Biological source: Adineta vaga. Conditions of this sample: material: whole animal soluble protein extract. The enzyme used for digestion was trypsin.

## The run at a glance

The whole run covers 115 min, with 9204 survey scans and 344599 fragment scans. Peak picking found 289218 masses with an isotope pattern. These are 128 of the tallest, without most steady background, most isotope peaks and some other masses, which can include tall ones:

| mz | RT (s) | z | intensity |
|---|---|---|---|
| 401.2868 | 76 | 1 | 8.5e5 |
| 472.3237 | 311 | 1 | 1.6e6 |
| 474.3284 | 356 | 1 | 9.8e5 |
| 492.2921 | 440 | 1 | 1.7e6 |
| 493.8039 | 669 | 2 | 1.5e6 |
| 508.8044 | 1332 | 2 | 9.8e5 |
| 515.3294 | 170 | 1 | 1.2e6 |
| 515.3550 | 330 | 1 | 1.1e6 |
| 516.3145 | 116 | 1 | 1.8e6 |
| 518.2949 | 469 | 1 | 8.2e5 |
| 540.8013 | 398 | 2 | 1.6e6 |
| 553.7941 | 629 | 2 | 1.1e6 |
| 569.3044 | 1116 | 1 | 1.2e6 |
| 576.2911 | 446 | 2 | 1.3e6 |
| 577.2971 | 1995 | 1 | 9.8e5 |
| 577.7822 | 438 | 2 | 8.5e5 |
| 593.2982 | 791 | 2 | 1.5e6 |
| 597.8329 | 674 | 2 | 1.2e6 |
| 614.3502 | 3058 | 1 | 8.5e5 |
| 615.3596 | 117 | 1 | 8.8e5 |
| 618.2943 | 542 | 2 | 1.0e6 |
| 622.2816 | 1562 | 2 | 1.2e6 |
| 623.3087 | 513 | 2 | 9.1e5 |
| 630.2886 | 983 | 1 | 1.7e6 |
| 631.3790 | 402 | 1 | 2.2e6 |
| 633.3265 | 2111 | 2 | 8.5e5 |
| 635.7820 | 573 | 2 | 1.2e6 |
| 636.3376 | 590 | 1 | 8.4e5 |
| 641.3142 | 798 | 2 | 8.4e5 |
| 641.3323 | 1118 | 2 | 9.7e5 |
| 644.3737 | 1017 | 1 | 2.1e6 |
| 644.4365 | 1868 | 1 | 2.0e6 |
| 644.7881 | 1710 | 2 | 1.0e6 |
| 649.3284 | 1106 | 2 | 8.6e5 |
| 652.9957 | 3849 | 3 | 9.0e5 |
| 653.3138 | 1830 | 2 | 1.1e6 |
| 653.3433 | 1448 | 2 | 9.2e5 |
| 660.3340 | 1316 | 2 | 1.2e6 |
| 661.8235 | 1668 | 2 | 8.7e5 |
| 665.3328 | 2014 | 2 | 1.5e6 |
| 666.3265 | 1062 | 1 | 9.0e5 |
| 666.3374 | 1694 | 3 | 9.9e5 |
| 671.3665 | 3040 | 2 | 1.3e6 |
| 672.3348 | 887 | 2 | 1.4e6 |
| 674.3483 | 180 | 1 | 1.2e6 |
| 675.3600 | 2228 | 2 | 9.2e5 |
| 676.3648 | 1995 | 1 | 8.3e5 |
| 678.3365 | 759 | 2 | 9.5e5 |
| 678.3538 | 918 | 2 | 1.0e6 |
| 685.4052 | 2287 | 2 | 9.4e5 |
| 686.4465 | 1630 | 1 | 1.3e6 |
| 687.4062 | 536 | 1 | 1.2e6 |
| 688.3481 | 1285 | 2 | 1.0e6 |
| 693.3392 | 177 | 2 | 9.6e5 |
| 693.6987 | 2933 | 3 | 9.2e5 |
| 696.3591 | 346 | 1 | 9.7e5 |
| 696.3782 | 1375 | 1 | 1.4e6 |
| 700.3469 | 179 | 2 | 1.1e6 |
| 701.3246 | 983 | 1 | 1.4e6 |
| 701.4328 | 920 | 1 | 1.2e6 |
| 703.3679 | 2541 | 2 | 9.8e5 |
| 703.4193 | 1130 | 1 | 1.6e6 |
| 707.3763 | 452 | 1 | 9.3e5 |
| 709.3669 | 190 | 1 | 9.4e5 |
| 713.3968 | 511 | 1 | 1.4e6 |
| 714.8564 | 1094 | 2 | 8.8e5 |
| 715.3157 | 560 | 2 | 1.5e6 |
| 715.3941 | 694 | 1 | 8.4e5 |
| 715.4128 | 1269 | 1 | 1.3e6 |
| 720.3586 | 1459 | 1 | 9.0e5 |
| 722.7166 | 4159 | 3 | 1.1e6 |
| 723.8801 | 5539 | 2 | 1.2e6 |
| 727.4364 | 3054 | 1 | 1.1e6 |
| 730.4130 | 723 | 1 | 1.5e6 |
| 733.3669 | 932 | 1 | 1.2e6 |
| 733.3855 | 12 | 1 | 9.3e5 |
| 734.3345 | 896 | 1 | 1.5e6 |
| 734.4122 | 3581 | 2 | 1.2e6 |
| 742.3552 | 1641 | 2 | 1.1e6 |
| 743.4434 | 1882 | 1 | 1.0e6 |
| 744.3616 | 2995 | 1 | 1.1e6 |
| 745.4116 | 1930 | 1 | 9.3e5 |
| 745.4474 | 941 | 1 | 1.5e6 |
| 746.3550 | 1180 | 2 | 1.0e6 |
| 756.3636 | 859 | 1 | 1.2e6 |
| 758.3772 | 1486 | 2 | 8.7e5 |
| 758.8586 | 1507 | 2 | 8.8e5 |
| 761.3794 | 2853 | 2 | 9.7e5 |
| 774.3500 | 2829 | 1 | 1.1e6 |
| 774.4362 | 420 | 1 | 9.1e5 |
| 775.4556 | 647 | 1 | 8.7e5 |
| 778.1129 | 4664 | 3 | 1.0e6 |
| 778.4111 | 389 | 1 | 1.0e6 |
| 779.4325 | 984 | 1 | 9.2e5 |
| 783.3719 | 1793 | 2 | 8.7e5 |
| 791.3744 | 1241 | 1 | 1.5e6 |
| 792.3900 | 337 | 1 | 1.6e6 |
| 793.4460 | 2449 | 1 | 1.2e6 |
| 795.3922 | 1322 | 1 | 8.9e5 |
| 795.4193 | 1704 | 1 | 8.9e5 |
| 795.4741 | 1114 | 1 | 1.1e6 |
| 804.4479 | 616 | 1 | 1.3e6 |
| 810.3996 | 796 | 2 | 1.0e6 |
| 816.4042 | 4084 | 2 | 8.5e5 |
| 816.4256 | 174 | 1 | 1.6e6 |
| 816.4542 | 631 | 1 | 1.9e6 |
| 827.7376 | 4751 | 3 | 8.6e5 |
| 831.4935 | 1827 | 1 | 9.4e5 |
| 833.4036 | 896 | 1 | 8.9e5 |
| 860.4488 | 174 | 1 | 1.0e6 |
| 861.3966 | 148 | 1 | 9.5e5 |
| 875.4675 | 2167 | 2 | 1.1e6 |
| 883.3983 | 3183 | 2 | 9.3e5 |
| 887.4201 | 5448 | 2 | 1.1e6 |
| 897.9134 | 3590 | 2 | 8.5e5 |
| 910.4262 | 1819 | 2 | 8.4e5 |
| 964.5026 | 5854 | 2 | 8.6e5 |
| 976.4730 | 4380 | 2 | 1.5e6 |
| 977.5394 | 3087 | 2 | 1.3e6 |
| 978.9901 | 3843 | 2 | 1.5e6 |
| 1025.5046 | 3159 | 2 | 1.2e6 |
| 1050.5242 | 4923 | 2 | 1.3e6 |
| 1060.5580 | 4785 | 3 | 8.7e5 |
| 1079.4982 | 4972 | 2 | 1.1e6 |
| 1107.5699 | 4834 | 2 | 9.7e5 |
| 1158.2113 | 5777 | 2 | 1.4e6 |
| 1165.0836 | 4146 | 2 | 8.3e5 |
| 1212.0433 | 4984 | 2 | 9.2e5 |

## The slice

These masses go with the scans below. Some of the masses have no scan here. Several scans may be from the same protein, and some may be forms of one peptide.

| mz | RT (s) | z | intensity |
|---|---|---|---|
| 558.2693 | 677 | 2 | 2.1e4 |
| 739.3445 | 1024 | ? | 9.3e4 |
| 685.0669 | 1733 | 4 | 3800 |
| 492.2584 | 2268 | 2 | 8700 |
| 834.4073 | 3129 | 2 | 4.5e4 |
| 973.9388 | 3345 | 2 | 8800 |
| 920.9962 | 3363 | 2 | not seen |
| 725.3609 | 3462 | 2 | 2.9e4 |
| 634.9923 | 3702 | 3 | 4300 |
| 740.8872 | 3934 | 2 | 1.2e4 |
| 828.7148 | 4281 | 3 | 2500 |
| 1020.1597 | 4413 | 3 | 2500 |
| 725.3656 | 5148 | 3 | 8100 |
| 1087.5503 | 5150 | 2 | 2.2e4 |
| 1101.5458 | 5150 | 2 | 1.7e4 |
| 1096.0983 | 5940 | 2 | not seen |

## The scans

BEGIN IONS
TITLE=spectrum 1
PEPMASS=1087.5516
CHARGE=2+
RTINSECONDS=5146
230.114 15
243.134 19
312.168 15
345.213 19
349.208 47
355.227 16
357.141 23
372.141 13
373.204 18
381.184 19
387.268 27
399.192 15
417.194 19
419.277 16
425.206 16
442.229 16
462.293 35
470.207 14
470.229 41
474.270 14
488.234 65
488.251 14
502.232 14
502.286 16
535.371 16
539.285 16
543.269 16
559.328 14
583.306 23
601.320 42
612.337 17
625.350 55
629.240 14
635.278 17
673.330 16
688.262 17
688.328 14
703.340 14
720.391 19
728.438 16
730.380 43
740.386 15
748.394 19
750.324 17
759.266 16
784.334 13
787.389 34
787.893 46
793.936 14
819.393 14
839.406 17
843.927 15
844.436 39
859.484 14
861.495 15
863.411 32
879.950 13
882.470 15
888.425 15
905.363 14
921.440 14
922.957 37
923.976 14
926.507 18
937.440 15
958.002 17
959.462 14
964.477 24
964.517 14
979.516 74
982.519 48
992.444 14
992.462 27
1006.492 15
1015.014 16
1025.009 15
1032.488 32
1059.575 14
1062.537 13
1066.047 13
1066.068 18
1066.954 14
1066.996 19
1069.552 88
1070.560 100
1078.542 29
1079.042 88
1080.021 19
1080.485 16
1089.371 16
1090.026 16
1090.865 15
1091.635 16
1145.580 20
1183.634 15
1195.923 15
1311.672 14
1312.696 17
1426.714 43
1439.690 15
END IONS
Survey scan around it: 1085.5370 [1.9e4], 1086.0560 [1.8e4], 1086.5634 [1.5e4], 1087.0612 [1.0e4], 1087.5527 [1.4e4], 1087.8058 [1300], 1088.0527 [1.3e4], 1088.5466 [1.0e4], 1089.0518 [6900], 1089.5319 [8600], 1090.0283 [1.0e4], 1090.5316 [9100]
Top hit: TDISALFDELSGGKDYITTK
Posterior probability: 0.99
Close rivals: none found
Source protein: a variant or close relative of 1-phosphatidylinositol 4,5-bisphosphate phosphodiesterase (EDS130_LOCUS12463, A0A814DEE2, Adineta ricciae)
Identified fragments: int(EL) 243.134, y3 349.208, b4-H2O 399.192, b4 417.194, y4 462.293, b5-H2O 470.229, b5 488.234, b6-H2O 583.306, b6 601.320, y5 625.350, a7 720.391, b7-H2O 730.380, y6 740.386, b7 748.394, y14(2+) 787.389, y14(2+) 13C 787.893, y15(2+) 843.927, b8 863.411, y17(2+) 922.957, y9-H2O 964.517, y18(2+) 979.516, y9 982.519, b9 992.462, y10 1069.552, y10 13C 1070.560, prec-H2O(2+) 1078.542, prec-NH3(2+) 1079.042, y12 1311.672, y13 1426.714

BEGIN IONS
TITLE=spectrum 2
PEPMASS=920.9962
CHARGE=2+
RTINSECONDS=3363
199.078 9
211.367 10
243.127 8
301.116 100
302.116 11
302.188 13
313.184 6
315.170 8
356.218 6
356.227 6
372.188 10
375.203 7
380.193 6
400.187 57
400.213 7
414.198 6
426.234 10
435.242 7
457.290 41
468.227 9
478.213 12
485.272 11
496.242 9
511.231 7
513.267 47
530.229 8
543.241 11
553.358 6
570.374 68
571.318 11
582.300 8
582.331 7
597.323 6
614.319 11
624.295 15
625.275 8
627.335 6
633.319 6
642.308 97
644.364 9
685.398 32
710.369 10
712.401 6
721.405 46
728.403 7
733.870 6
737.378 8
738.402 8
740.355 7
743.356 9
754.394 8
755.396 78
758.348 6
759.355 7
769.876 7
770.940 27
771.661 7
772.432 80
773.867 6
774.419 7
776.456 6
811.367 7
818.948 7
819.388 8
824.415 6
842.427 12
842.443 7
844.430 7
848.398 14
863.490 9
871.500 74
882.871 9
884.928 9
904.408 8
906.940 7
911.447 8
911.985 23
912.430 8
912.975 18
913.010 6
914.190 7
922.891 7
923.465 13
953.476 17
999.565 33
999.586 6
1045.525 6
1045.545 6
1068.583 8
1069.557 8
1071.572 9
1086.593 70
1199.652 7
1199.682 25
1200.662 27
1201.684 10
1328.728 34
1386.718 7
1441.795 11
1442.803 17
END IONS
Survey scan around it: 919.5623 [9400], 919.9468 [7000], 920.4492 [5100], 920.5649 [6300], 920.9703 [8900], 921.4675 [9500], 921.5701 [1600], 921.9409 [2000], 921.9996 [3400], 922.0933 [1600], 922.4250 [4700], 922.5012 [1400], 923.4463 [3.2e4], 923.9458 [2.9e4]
Top hit: DGQVIELSQVSDIRPGK
Posterior probability: 0.98
Close rivals: none found
Source protein: 1-phosphatidylinositol 4,5-bisphosphate phosphodiesterase (EDS130_LOCUS12463, A0A814DEE2, Adineta ricciae)
Identified fragments: b3 301.116, int(SQV) 315.170, int(IEL) 356.218, a4 372.188, b4 400.187, y4 457.290, a5 485.272, b5-NH3 496.242, b5 513.267, y5 570.374, a6 614.319, b6-H2O 624.295, b6-NH3 625.275, b6 642.308, y6 685.398, y13-H2O(2+) 712.401, y13(2+) 721.405, b7-H2O 737.378, b7 755.396, y14(2+) 770.940, y7 772.432, b8-H2O 824.415, b8 842.427, y16(2+) 863.490, y8 871.500, prec-H2O(2+) 911.985, b9-NH3 953.476, y9 999.565, y10-H2O 1068.583, b10 1069.557, y10 1086.593, y11 1199.682, y12 1328.728, y13 1441.795, y13 13C 1442.803

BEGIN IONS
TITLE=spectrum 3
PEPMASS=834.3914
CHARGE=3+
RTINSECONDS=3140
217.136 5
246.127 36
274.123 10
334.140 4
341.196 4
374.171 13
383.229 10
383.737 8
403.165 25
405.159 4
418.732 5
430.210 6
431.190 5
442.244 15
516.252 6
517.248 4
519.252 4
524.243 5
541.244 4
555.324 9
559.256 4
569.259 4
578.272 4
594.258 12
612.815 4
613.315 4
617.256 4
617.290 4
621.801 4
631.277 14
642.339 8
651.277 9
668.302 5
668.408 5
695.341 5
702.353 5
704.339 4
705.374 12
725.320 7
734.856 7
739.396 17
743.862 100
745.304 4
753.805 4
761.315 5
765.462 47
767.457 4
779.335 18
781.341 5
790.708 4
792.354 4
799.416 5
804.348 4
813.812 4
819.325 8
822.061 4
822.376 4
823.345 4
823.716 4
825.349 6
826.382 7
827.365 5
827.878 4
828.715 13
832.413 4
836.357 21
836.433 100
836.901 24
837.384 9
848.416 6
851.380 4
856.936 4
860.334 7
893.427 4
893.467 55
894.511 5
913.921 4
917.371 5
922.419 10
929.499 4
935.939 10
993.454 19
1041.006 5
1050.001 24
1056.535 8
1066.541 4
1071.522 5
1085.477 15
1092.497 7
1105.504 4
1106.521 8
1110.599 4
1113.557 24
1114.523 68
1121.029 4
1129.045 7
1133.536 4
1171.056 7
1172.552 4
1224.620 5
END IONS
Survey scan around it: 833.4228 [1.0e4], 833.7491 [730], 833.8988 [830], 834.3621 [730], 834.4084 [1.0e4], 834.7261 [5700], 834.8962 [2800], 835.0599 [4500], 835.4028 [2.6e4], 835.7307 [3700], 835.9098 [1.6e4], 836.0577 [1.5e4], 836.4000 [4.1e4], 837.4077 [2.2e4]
Top hit: C(+57.02)IELDC(+57.02)WDGKNDTEPIITHGK
Posterior probability: 0.99
Close rivals: none found
Source protein: 1-phosphatidylinositol 4,5-bisphosphate phosphodiesterase (EDS130_LOCUS12463, A0A814DEE2, Adineta ricciae)
Identified fragments: a2 246.127, b2 274.123, y3 341.196, y7(2+) 383.229, b3 403.165, y4 442.244, b4 516.252, y5 555.324, y11(2+) 612.815, y11(2+) 13C 613.315, b5 631.277, y6 668.408, y13(2+) 705.374, b12-NH3(2+) 745.304, b12(2+) 753.805, y7 765.462, prec-NH3(3+) 828.715, b14-NH3(2+) 860.334, y8 894.511, b15(2+) 917.371, y16(2+) 935.939, y17(2+) 993.454, y18-H2O(2+) 1041.006, y18(2+) 1050.001, y19-H2O(2+) 1105.504, y10 1110.599, y19(2+) 1114.523, y20(2+) 1171.056, y11 1224.620

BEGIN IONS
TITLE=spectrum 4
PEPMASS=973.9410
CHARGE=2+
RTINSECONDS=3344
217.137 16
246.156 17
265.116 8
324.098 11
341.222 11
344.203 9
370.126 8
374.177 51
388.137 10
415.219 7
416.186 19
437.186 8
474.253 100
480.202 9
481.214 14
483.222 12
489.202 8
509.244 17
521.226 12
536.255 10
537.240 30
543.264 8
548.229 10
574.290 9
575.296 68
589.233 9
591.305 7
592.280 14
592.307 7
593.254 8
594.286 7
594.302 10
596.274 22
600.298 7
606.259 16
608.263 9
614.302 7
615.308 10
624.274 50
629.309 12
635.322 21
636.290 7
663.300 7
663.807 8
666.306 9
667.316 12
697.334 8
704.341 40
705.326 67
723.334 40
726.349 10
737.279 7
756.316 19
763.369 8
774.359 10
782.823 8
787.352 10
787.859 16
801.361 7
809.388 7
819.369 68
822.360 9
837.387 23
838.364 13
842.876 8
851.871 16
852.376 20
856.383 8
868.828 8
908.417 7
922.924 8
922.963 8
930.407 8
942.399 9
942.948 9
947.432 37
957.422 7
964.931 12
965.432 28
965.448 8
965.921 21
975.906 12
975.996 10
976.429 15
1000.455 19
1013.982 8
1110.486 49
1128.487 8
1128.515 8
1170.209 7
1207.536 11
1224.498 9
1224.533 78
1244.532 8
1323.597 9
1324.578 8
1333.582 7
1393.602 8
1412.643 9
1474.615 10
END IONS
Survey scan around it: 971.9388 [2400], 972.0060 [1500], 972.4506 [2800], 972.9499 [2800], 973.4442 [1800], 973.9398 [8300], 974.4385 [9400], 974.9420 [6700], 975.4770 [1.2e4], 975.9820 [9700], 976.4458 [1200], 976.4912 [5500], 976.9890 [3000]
Top hit: MLEYSVNYQDETPMAR
Posterior probability: 0.99
Close rivals: none found
Source protein: a variant or close relative of 1-phosphatidylinositol 4,5-bisphosphate phosphodiesterase (EDS130_LOCUS12463, A0A814DEE2, Adineta ricciae)
Identified fragments: a2 217.137, y2 246.156, b3 374.177, y4 474.253, a4 509.244, b4 537.240, y5 575.296, a5 596.274, b5-H2O 606.259, b5 624.274, y6 704.341, b6-H2O 705.326, b6 723.334, y13(2+) 787.352, y13(2+) 13C 787.859, y7-H2O 801.361, a7 809.388, y7 819.369, b7 837.387, y14-H2O(2+) 842.876, y14(2+) 851.871, y14(2+) 13C 852.376, y15(2+) 908.417, y8-NH3 930.407, y8 947.432, prec-H2O(2+) 964.931, prec-NH3(2+) 965.432, b8 1000.455, y9 1110.486, b9 1128.515, y10 1224.533, y11 1323.597, y12-NH3 1393.602

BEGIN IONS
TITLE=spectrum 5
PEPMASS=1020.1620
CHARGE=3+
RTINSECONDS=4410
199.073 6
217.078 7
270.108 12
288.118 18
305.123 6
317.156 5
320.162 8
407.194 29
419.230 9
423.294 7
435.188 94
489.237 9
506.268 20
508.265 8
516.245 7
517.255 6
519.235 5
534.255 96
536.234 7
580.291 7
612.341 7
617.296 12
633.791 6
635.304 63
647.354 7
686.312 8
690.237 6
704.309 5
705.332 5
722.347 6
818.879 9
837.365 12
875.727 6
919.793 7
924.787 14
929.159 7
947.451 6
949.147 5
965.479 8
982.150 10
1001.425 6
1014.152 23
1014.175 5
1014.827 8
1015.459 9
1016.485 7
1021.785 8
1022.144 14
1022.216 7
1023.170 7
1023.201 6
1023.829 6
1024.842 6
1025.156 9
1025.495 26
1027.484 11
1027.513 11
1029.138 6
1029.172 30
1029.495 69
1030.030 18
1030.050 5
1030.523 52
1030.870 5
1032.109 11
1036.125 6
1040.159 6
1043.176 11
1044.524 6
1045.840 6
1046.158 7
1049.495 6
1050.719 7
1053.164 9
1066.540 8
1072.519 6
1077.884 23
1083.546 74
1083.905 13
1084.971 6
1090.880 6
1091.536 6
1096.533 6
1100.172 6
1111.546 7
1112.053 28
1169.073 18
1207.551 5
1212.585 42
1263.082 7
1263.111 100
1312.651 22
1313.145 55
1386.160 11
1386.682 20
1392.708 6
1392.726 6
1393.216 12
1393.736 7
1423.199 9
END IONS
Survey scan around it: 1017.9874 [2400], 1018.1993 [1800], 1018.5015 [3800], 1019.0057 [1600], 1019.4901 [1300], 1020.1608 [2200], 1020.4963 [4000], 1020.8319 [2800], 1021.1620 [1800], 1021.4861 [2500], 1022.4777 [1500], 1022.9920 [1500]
Top hit: DTAFVTSDYPVILSFENHC(+57.02)SKPQQFK
Posterior probability: 0.90
Close rivals: none found
Source protein: a variant or close relative of 1-phosphatidylinositol 4,5-bisphosphate phosphodiesterase (EDS130_LOCUS12463, A0A814DEE2, Adineta ricciae)
Identified fragments: b2-H2O 199.073, b2 217.078, b3-H2O 270.108, b3 288.118, int(TAF) 320.162, a4 407.194, int(TAFV) 419.230, int(PVIL) 423.294, b4 435.188, b5-H2O 516.245, b5 534.255, y9(2+) 580.291, b6-H2O 617.296, b6 635.304, y5 647.354, b7 722.347, y13(2+) 818.879, b8 837.365, prec-H2O(3+) 1014.152, y17(2+) 1030.030, y18(2+) 1111.546, y19(2+) 1169.073, y20(2+) 1212.585, y21(2+) 1263.111, y22(2+) 1312.651, y22(2+) 13C 1313.145, y23(2+) 1386.160

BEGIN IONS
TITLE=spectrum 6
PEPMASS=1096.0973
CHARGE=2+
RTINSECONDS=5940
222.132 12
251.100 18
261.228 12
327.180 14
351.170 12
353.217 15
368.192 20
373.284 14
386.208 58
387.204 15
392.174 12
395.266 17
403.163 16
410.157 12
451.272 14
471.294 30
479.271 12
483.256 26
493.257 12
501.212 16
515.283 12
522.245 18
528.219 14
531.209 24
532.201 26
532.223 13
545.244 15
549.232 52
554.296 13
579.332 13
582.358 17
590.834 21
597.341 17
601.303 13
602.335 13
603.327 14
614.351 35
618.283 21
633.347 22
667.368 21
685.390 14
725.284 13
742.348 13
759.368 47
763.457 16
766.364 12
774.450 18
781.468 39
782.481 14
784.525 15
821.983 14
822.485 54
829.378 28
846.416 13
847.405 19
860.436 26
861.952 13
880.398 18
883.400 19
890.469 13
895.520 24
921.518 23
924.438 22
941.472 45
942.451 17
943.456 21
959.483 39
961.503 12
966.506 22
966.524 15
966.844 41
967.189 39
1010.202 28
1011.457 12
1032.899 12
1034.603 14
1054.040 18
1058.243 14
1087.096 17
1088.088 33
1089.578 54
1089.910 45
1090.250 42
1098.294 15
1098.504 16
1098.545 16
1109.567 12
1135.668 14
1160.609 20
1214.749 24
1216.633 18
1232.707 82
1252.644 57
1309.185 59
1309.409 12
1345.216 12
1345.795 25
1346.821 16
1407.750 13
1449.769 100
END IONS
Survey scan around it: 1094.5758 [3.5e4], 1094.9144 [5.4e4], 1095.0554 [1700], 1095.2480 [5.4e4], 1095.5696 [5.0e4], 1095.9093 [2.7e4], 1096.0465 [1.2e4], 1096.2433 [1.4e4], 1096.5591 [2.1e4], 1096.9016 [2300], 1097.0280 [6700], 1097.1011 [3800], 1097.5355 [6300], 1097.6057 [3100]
Top hit: TEGNFPLSLPTIFC(+57.02)QIILK
Posterior probability: 0.99
Close rivals: none found
Source protein: a variant or close relative of 1-phosphatidylinositol 4,5-bisphosphate phosphodiesterase (EDS130_LOCUS12463, A0A814DEE2, Adineta ricciae)
Identified fragments: y3 373.284, b5-NH3 532.201, b5 549.232, b7-NH3 742.348, b7 759.368, y6 774.450, y14(2+) 821.983, b8-NH3 829.378, y15(2+) 895.520, y7 921.518, b9-H2O 941.472, b9-NH3 942.451, b9 959.483, y8 1034.603, prec-H2O(2+) 1087.096, y9 1135.668, y10 1232.707, b12-H2O 1252.644, y11 1345.795

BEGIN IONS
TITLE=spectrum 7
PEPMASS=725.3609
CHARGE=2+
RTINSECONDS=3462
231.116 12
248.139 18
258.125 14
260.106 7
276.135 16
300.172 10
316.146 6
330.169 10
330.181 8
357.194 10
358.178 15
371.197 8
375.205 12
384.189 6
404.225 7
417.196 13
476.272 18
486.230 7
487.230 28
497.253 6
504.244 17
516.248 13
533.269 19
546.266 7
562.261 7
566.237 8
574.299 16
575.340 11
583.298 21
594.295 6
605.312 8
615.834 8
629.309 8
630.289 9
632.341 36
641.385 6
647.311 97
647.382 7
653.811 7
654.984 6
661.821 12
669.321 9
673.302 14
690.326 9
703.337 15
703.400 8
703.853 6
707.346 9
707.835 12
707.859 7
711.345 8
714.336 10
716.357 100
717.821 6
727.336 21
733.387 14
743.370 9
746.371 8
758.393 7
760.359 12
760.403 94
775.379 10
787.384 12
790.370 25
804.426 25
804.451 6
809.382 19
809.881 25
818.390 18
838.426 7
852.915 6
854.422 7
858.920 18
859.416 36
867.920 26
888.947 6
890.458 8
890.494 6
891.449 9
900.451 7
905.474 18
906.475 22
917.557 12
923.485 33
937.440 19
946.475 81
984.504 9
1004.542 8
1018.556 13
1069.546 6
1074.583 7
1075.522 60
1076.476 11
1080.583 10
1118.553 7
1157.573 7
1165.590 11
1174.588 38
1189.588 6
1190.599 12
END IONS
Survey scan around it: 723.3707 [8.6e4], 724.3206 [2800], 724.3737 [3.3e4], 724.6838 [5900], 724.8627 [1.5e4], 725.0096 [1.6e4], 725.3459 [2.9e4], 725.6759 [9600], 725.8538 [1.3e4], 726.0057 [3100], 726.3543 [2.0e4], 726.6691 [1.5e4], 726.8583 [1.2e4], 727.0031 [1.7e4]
Top hit: QFVEWLNETQR
Posterior probability: 0.99
Close rivals: none found
Source protein: a variant or close relative of 1-phosphatidylinositol 4,5-bisphosphate phosphodiesterase (EDS130_LOCUS12463, A0A814DEE2, Adineta ricciae)
Identified fragments: a2 248.139, b2-H2O 258.125, b2 276.135, int(WL) 300.172, b3-H2O 357.194, b3-NH3 358.178, b3 375.205, y3 404.225, b4 504.244, y4-NH3 516.248, y4 533.269, y5-NH3 630.289, y5 647.311, b5-NH3 673.302, b5 690.326, prec-H2O(2+) 716.357, y6-NH3 743.370, y6 760.403, y7 946.475, y8 1075.522, y9-NH3 1157.573, y9 1174.588
Probable second peptide in the scan: GKAEAHFEIHHYAGSVPYTATGWLEK/4 at m/z 725.61, with y5 632.341, y6 733.387, y7 804.426, y8 905.474, y10 1165.590

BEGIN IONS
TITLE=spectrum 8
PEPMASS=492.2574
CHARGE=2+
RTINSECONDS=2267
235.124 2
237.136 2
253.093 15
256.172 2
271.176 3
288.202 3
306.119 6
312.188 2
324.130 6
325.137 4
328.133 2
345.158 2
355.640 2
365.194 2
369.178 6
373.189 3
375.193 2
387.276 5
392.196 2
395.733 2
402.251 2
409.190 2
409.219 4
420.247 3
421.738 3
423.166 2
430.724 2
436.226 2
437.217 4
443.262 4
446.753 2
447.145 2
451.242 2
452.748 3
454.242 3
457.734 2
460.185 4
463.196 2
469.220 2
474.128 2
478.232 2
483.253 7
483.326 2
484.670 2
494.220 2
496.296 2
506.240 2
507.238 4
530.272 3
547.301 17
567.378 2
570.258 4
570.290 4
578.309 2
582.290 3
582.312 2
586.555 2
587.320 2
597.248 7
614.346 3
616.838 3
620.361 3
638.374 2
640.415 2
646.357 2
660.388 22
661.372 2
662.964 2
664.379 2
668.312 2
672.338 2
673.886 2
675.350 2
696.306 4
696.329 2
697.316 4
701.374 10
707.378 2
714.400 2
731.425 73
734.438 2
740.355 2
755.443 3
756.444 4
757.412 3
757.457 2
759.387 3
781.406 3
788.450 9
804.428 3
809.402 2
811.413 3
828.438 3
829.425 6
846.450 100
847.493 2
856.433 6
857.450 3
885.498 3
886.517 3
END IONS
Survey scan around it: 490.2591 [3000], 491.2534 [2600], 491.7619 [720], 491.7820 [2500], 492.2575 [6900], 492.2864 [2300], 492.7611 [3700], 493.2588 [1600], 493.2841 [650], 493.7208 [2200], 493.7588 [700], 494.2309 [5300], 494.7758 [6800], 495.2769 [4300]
Top hit: HDALWSVR
Posterior probability: 0.25
Close rivals: HDAWLSVR (0.15); something else (0.60)
The order of two neighbouring residues is in doubt.
Identified fragments (first sequence): b2 253.093, b3-H2O 306.119, b3 324.130, int(WSV) 373.189, a4 409.219, b4 437.217, prec-H2O(2+) 483.253, y4-NH3 530.272, y4 547.301, y5 660.388, y6-NH3 714.400, y6 731.425, a7 781.406, b7 809.402, y7-H2O 828.438, y7-NH3 829.425, y7 846.450

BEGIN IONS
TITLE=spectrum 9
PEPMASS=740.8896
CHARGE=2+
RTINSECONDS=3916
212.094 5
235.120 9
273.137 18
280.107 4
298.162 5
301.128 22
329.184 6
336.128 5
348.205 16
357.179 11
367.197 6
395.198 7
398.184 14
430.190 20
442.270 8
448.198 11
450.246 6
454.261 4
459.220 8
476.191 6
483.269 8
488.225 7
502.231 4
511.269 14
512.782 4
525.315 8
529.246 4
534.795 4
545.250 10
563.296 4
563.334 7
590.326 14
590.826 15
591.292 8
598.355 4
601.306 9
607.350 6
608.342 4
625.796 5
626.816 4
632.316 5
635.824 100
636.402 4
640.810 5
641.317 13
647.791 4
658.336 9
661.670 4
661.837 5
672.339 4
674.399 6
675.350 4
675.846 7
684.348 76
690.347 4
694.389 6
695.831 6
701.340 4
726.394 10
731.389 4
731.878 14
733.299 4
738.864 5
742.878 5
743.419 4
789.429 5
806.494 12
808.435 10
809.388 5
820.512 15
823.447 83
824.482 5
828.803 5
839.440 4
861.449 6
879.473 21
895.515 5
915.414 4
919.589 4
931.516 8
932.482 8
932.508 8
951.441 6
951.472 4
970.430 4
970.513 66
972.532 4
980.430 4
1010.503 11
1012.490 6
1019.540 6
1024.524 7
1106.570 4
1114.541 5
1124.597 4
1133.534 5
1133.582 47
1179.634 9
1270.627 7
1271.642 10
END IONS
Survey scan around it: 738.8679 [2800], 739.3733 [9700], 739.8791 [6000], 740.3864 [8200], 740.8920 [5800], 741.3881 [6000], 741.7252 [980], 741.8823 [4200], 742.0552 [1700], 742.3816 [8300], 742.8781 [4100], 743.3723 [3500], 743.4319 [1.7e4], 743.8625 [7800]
Top hit: IGADLMANSLVYGR as its M+1 isotope
Posterior probability: 0.80
Close rivals: something else (0.20)
Source protein: 1-phosphatidylinositol 4,5-bisphosphate phosphodiesterase (EDS130_LOCUS12463, A0A814DEE2, Adineta ricciae), if the peptide is right
Identified fragments: a4 329.184, b4 357.179, y3 395.198, y5-NH3 590.326, b6 601.306, y5 607.350, b7 672.339, y6 694.389, prec-H2O(2+) 731.389, prec-NH3(2+) 731.878, y7 808.435, y8-H2O 861.449, y8 879.473, y9 1010.503, y10-NH3 1106.570

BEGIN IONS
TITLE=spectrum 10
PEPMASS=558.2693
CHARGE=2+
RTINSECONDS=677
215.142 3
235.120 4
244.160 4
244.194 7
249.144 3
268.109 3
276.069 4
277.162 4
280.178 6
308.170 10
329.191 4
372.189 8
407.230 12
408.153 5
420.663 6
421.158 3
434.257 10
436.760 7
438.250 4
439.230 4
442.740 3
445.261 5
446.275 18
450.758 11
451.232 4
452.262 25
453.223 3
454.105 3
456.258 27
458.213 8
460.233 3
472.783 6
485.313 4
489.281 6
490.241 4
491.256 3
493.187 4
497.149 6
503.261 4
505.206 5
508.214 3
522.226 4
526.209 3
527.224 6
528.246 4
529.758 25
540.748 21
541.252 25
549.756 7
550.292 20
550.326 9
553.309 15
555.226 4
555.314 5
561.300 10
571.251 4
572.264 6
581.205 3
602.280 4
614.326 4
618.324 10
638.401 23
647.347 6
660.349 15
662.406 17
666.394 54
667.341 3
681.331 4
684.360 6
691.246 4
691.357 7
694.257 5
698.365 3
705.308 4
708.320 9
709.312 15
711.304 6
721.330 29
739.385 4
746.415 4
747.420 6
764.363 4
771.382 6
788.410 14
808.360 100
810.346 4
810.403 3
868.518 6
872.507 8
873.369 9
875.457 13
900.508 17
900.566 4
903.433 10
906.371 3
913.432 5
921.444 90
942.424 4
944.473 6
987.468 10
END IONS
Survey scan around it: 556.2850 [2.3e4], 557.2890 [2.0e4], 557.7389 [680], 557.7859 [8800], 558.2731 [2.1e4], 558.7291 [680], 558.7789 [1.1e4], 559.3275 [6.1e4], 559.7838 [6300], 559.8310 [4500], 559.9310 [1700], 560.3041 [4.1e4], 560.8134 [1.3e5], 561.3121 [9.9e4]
Top hit: GHLSC(+57.02)DGLTR
Posterior probability: 0.99
Close rivals: none found
Source protein: 1-phosphatidylinositol 4,5-bisphosphate phosphodiesterase (EDS130_LOCUS12463, A0A814DEE2, Adineta ricciae)
Identified fragments: a3 280.178, b3 308.170, y4 446.275, y9(2+) 529.758, prec-NH3(2+) 549.756, b5 555.226, y5 561.300, y6 721.330, y7 808.360, y8-H2O 903.433, y8 921.444

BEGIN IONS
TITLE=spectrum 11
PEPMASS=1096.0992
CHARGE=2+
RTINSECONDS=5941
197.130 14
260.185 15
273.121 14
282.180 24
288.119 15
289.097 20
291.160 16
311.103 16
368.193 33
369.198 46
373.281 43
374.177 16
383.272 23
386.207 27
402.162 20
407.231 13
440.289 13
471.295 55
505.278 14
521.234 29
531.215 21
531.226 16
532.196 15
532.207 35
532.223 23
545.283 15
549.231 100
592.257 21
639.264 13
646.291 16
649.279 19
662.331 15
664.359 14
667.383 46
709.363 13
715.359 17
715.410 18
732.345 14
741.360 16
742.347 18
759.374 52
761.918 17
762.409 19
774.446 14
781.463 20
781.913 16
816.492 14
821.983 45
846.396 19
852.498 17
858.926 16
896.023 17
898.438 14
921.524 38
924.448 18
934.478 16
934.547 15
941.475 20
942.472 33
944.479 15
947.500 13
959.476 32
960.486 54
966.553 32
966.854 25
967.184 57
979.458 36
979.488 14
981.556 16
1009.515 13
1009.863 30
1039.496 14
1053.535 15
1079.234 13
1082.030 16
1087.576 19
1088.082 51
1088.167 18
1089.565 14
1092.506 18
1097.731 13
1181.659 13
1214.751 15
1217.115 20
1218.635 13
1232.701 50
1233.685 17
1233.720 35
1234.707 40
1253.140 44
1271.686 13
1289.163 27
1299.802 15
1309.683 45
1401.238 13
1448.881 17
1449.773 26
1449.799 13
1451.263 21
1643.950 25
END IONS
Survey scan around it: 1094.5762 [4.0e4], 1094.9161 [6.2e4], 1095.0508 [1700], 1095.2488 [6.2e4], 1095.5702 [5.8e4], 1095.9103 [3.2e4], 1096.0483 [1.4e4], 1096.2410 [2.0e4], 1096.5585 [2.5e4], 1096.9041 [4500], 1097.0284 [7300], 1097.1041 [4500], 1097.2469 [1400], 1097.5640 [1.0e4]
Same precursor as scan 6 and at about the same time. The peaks in common include scan 6's b5, b7, b9, y3, y6, y7, y10 and y14(2+).
Top hit: TEGNFPLSLPTIFC(+57.02)QIILK
Posterior probability: 0.99
Close rivals: none found
Source protein: a variant or close relative of 1-phosphatidylinositol 4,5-bisphosphate phosphodiesterase (EDS130_LOCUS12463, A0A814DEE2, Adineta ricciae)
Identified fragments: b3 288.119, y3 373.281, b4 402.162, a5 521.234, b5-H2O 531.215, b5-NH3 532.207, b5 549.231, b6 646.291, b7-H2O 741.360, b7-NH3 742.347, b7 759.374, y6 774.446, y14(2+) 821.983, b8 846.396, y7 921.524, b9-H2O 941.475, b9-NH3 942.472, b9 959.476, b10-NH3 1039.496, prec-NH3(2+) 1087.576, y10 1232.701

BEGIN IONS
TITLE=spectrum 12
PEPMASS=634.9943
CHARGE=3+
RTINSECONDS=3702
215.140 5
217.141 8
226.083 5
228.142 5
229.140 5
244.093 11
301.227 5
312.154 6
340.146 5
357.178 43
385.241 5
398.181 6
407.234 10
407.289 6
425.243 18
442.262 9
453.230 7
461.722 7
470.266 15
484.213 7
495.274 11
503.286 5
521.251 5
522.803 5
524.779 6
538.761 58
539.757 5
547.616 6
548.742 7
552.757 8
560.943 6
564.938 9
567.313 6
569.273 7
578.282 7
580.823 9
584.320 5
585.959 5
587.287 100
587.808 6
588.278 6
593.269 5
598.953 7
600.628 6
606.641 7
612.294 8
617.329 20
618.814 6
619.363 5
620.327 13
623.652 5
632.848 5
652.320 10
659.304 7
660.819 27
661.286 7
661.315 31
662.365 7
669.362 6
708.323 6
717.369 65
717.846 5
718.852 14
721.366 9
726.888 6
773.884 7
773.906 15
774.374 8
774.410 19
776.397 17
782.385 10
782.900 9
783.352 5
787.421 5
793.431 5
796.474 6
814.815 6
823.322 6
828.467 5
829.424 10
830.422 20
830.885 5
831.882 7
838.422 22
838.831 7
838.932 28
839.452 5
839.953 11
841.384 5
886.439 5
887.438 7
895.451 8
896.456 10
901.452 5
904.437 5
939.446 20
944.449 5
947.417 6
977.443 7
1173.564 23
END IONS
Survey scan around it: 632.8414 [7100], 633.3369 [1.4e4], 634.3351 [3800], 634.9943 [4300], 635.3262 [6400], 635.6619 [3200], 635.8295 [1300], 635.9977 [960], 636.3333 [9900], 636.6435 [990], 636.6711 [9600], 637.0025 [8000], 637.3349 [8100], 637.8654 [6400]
Top hit: LNEILFPHYDTNSALR
Posterior probability: 0.98
Close rivals: none found
Source protein: a variant or close relative of 1-phosphatidylinositol 4,5-bisphosphate phosphodiesterase (EDS130_LOCUS12463, A0A814DEE2, Adineta ricciae)
Identified fragments: int(NE-H2O) 226.083, int(NE) 244.093, b3-NH3 340.146, b3 357.178, int(PHY) 398.181, b4-NH3 453.230, y8-NH3(2+) 461.722, b4 470.266, int(LFPH) 495.274, int(EILF) 503.286, y9(2+) 538.761, y10-H2O(2+) 578.282, y10(2+) 587.287, y11-NH3(2+) 652.320, y11(2+) 660.819, y11(2+) 13C 661.315, y12(2+) 717.369, y13(2+) 773.906, y13(2+) 13C 774.410, y7 776.397, y14-H2O(2+) 829.424, y14(2+) 838.422, y15-H2O(2+) 886.439, y15(2+) 895.451, y8 939.446, y10 1173.564

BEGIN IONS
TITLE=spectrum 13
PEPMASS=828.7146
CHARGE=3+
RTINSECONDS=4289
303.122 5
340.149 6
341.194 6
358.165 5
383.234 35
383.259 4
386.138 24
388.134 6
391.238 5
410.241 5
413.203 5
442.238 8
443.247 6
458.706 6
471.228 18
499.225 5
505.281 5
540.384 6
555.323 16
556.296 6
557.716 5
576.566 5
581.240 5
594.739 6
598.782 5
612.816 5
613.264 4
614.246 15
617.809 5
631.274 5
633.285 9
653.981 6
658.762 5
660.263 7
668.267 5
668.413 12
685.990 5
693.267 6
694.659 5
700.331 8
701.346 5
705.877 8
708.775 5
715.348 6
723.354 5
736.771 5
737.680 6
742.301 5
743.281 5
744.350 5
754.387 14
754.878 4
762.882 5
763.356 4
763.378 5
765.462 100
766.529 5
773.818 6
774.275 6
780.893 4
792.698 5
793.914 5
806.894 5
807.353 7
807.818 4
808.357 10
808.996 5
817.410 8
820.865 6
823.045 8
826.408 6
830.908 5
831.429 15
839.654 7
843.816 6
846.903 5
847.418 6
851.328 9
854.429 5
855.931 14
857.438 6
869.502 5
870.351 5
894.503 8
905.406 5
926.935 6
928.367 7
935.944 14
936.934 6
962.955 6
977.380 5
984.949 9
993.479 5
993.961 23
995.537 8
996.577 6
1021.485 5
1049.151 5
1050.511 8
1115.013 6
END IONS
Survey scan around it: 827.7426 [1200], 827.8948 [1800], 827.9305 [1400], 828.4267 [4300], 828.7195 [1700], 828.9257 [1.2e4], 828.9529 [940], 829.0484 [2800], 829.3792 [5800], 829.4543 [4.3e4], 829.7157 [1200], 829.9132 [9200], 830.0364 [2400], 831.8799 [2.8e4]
Against scan 3, this peptide measures about 17.03 Da lighter. The peaks in common include that scan's y4, y5, y6, y7, y7(2+), y8, y11(2+) and y16(2+). Moved by the same mass: that scan's b3 to 386.138, b4 to 499.225, b5 to 614.246.
Top hit: C(+39.99)IELDC(+57.02)WDGKNDTEPIITHGK
Posterior probability: 0.70
Close rivals: something else (0.30)
Source protein: 1-phosphatidylinositol 4,5-bisphosphate phosphodiesterase (EDS130_LOCUS12463, A0A814DEE2, Adineta ricciae), if the peptide is right
Identified fragments: y3 341.194, y7(2+) 383.234, b3 386.138, y4 442.238, a4 471.228, b4 499.225, y5 555.323, y11(2+) 612.816, b5 614.246, y6 668.413, y18(3+) 700.331, b12-NH3(2+) 736.771, y14-NH3(2+) 754.387, y14(2+) 762.882, y14(2+) 13C 763.378, y7 765.462, b6 774.275, prec-NH3(3+) 823.045, y15-NH3(2+) 847.418, b14-H2O(2+) 851.328, y15(2+) 855.931, y8 894.503, y16-H2O(2+) 926.935, y16(2+) 935.944, y17-NH3(2+) 984.949, y9 995.537

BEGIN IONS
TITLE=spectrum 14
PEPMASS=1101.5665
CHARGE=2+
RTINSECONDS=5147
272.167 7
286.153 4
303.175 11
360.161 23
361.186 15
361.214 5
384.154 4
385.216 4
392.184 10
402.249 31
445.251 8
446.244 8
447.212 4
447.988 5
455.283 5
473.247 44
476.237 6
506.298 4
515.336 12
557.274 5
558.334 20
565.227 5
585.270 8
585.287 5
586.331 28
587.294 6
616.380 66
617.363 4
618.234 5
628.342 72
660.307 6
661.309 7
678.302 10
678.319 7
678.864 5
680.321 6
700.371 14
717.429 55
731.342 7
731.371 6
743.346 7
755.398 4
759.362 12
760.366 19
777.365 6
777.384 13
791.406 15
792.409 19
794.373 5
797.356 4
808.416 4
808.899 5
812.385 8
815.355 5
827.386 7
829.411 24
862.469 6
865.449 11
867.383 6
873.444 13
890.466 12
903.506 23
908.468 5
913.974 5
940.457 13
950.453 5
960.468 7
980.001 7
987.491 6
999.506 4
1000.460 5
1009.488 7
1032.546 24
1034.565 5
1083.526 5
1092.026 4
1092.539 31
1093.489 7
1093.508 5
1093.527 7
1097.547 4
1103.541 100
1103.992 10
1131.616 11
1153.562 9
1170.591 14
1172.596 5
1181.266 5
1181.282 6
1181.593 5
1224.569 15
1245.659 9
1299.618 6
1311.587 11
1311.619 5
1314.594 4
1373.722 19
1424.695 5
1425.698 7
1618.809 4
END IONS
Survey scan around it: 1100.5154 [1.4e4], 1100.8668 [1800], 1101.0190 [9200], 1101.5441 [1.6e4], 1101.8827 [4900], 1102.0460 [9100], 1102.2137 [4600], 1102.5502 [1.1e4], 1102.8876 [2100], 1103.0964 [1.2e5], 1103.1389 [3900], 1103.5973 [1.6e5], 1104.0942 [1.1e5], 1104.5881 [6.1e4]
Top hit: LMDLINEQNVEWTTLVQR
Posterior probability: 0.99
Close rivals: none found
Source protein: a variant or close relative of 1-phosphatidylinositol 4,5-bisphosphate phosphodiesterase (EDS130_LOCUS12463, A0A814DEE2, Adineta ricciae)
Identified fragments: y2-NH3 286.153, y2 303.175, b3 360.161, y3-NH3 385.216, y3 402.249, a4 445.251, b4 473.247, y4 515.336, a5 558.334, b5 586.331, y5 616.380, b6 700.371, y6 717.429, y13(2+) 808.899, b7-NH3 812.385, b7 829.411, y14(2+) 865.449, y7 903.506, b8-NH3 940.457, y8 1032.546, prec-H2O(2+) 1092.539, y9 1131.616, b10-NH3 1153.562, b10 1170.591, y10 1245.659, b11 1299.618, y11 1373.722
Probable second peptide in the scan: DLYANTVLSGGTSMYPGIADR/2 at m/z 1101.03, with y3 361.186, b3 392.184, y6 628.342, b7 777.384, y7 791.406, b8 890.466, y12 1224.569, y14 1424.695

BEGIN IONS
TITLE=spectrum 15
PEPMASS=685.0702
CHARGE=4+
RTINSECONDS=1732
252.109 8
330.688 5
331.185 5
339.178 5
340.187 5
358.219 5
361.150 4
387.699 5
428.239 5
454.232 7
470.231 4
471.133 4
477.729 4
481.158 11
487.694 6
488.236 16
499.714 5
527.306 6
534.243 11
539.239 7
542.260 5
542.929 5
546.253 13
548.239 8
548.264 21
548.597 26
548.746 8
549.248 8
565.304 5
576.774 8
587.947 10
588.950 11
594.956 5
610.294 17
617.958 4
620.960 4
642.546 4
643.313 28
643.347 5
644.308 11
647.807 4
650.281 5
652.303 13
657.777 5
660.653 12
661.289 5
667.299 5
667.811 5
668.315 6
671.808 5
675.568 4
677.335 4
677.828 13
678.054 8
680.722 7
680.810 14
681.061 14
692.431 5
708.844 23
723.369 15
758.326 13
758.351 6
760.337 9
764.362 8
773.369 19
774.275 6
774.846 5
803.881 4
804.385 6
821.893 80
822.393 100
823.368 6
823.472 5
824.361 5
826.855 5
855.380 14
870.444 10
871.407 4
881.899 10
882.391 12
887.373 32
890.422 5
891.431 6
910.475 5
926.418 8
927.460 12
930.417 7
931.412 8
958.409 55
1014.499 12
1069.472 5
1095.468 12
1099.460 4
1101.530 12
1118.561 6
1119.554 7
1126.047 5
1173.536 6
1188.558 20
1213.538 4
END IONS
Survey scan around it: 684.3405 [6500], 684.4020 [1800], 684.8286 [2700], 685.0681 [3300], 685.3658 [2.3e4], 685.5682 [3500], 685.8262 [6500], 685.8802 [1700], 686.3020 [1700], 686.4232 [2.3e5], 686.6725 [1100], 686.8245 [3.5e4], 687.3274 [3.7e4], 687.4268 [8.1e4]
Top hit: LREEDDEAHPELNVDSNDDVNRR
Posterior probability: 0.99
Close rivals: none found
Source protein: a variant or close relative of 1-phosphatidylinositol 4,5-bisphosphate phosphodiesterase (EDS130_LOCUS12463, A0A814DEE2, Adineta ricciae)
Identified fragments: int(PEL) 340.187, y6(2+) 387.699, y3-NH3 428.239, int(PELN) 454.232, y8(2+) 488.236, y4-NH3 527.306, b9-H2O(2+) 539.239, b9(2+) 548.239, y14(3+) 548.264, y14(3+) 13C 548.597, b5 643.313, y11(2+) 652.303, y17(3+) 660.653, b11(2+) 661.289, prec-NH3(4+) 680.810, prec-NH3(4+) 13C 681.061, y12(2+) 708.844, b6 758.326, y13-H2O(2+) 764.362, y13(2+) 773.369, b13(2+) 774.846, y14(2+) 821.893, y14(2+) 13C 822.393, y21(3+) 823.368, y7-NH3 871.407, b15(2+) 881.899, b7 887.373, y15(2+) 890.422, a8 930.417, b8 958.409, b9 1095.468

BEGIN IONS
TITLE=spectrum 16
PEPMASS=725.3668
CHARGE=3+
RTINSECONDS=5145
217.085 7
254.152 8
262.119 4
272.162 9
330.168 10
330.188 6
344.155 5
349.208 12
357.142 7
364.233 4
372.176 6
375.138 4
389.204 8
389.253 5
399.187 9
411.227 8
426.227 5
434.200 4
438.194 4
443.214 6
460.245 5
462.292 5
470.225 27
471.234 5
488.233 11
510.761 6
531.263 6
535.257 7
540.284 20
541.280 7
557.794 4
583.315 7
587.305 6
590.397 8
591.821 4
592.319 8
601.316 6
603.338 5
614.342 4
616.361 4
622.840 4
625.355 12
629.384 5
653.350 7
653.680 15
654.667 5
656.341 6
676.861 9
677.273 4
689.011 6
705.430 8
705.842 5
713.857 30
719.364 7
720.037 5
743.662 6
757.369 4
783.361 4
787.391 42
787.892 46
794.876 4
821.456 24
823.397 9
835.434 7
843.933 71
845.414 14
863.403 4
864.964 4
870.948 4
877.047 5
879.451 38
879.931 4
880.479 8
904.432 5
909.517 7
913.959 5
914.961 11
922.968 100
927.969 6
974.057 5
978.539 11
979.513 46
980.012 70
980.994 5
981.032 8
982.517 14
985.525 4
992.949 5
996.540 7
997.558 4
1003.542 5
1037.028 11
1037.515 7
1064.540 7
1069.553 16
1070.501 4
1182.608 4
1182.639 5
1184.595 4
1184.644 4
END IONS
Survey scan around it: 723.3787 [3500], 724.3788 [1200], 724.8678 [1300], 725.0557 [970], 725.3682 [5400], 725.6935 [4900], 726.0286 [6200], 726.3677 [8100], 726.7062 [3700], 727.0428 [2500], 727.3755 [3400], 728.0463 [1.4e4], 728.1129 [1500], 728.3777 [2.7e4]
Same neutral mass as scan 1, at another charge and at about the same time. The peaks in common include scan 1's y4, y5, y9, y10, y14(2+), y15(2+), y17(2+) and y18(2+).
Top hit: TDISALFDELSGGKDYITTK
Posterior probability: 0.99
Close rivals: none found
Source protein: a variant or close relative of 1-phosphatidylinositol 4,5-bisphosphate phosphodiesterase (EDS130_LOCUS12463, A0A814DEE2, Adineta ricciae)
Identified fragments: b2 217.085, int(ISA-H2O) 254.152, int(ISA) 272.162, b3 330.168, y3 349.208, b4-H2O 399.187, y7-NH3(2+) 426.227, y4 462.292, b5-H2O 470.225, b5 488.233, b6-H2O 583.315, y11(2+) 591.821, b6 601.316, y5 625.355, y12(2+) 656.341, y13(2+) 713.857, prec-H2O(3+) 719.364, y14(2+) 787.391, y14(2+) 13C 787.892, y15(2+) 843.933, b8-H2O 845.414, b8 863.403, y16-NH3(2+) 870.948, y16(2+) 879.451, b17-H2O(2+) 904.432, y17-H2O(2+) 913.959, y17(2+) 922.968, y18(2+) 979.513, y18(2+) 13C 980.012, y9 982.517, y19(2+) 1037.028, y10 1069.553, y11 1182.639

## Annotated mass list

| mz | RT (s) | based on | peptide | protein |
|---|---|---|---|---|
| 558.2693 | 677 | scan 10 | GHLSC(+57.02)DGLTR | 1-phosphatidylinositol 4,5-bisphosphate phosphodiesterase (A0A814DEE2) |
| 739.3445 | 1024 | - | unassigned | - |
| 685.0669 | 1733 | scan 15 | LREEDDEAHPELNVDSNDDVNRR | a variant or close relative of 1-phosphatidylinositol 4,5-bisphosphate phosphodiesterase (A0A814DEE2) |
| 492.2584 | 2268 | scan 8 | HDALWSVR (only a guess) | - |
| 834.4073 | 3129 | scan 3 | C(+57.02)IELDC(+57.02)WDGKNDTEPIITHGK | 1-phosphatidylinositol 4,5-bisphosphate phosphodiesterase (A0A814DEE2) |
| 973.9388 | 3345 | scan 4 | MLEYSVNYQDETPMAR | a variant or close relative of 1-phosphatidylinositol 4,5-bisphosphate phosphodiesterase (A0A814DEE2) |
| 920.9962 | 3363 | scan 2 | DGQVIELSQVSDIRPGK | 1-phosphatidylinositol 4,5-bisphosphate phosphodiesterase (A0A814DEE2) |
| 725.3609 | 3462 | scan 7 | QFVEWLNETQR | a variant or close relative of 1-phosphatidylinositol 4,5-bisphosphate phosphodiesterase (A0A814DEE2) |
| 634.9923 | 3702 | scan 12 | LNEILFPHYDTNSALR | a variant or close relative of 1-phosphatidylinositol 4,5-bisphosphate phosphodiesterase (A0A814DEE2) |
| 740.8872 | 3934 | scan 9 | IGADLMANSLVYGR as its M+1 isotope (uncertain) | 1-phosphatidylinositol 4,5-bisphosphate phosphodiesterase (A0A814DEE2), if the peptide is right |
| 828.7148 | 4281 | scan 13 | C(+39.99)IELDC(+57.02)WDGKNDTEPIITHGK (uncertain) | 1-phosphatidylinositol 4,5-bisphosphate phosphodiesterase (A0A814DEE2), if the peptide is right |
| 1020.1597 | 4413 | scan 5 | DTAFVTSDYPVILSFENHC(+57.02)SKPQQFK | a variant or close relative of 1-phosphatidylinositol 4,5-bisphosphate phosphodiesterase (A0A814DEE2) |
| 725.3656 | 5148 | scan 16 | TDISALFDELSGGKDYITTK | a variant or close relative of 1-phosphatidylinositol 4,5-bisphosphate phosphodiesterase (A0A814DEE2) |
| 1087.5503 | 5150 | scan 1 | TDISALFDELSGGKDYITTK | a variant or close relative of 1-phosphatidylinositol 4,5-bisphosphate phosphodiesterase (A0A814DEE2) |
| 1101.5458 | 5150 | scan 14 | LMDLINEQNVEWTTLVQR | a variant or close relative of 1-phosphatidylinositol 4,5-bisphosphate phosphodiesterase (A0A814DEE2) |
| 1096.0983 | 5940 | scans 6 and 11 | TEGNFPLSLPTIFC(+57.02)QIILK | a variant or close relative of 1-phosphatidylinositol 4,5-bisphosphate phosphodiesterase (A0A814DEE2) |

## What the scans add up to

- Scans 1, 2, 3, 4, 5, 6, 7, 10, 11, 12, 14, 15 and 16: 11 peptides of 1-phosphatidylinositol 4,5-bisphosphate phosphodiesterase (EDS130_LOCUS12463, A0A814DEE2, Adineta ricciae) or of its close relatives. Scans 9 and 13 may belong here too.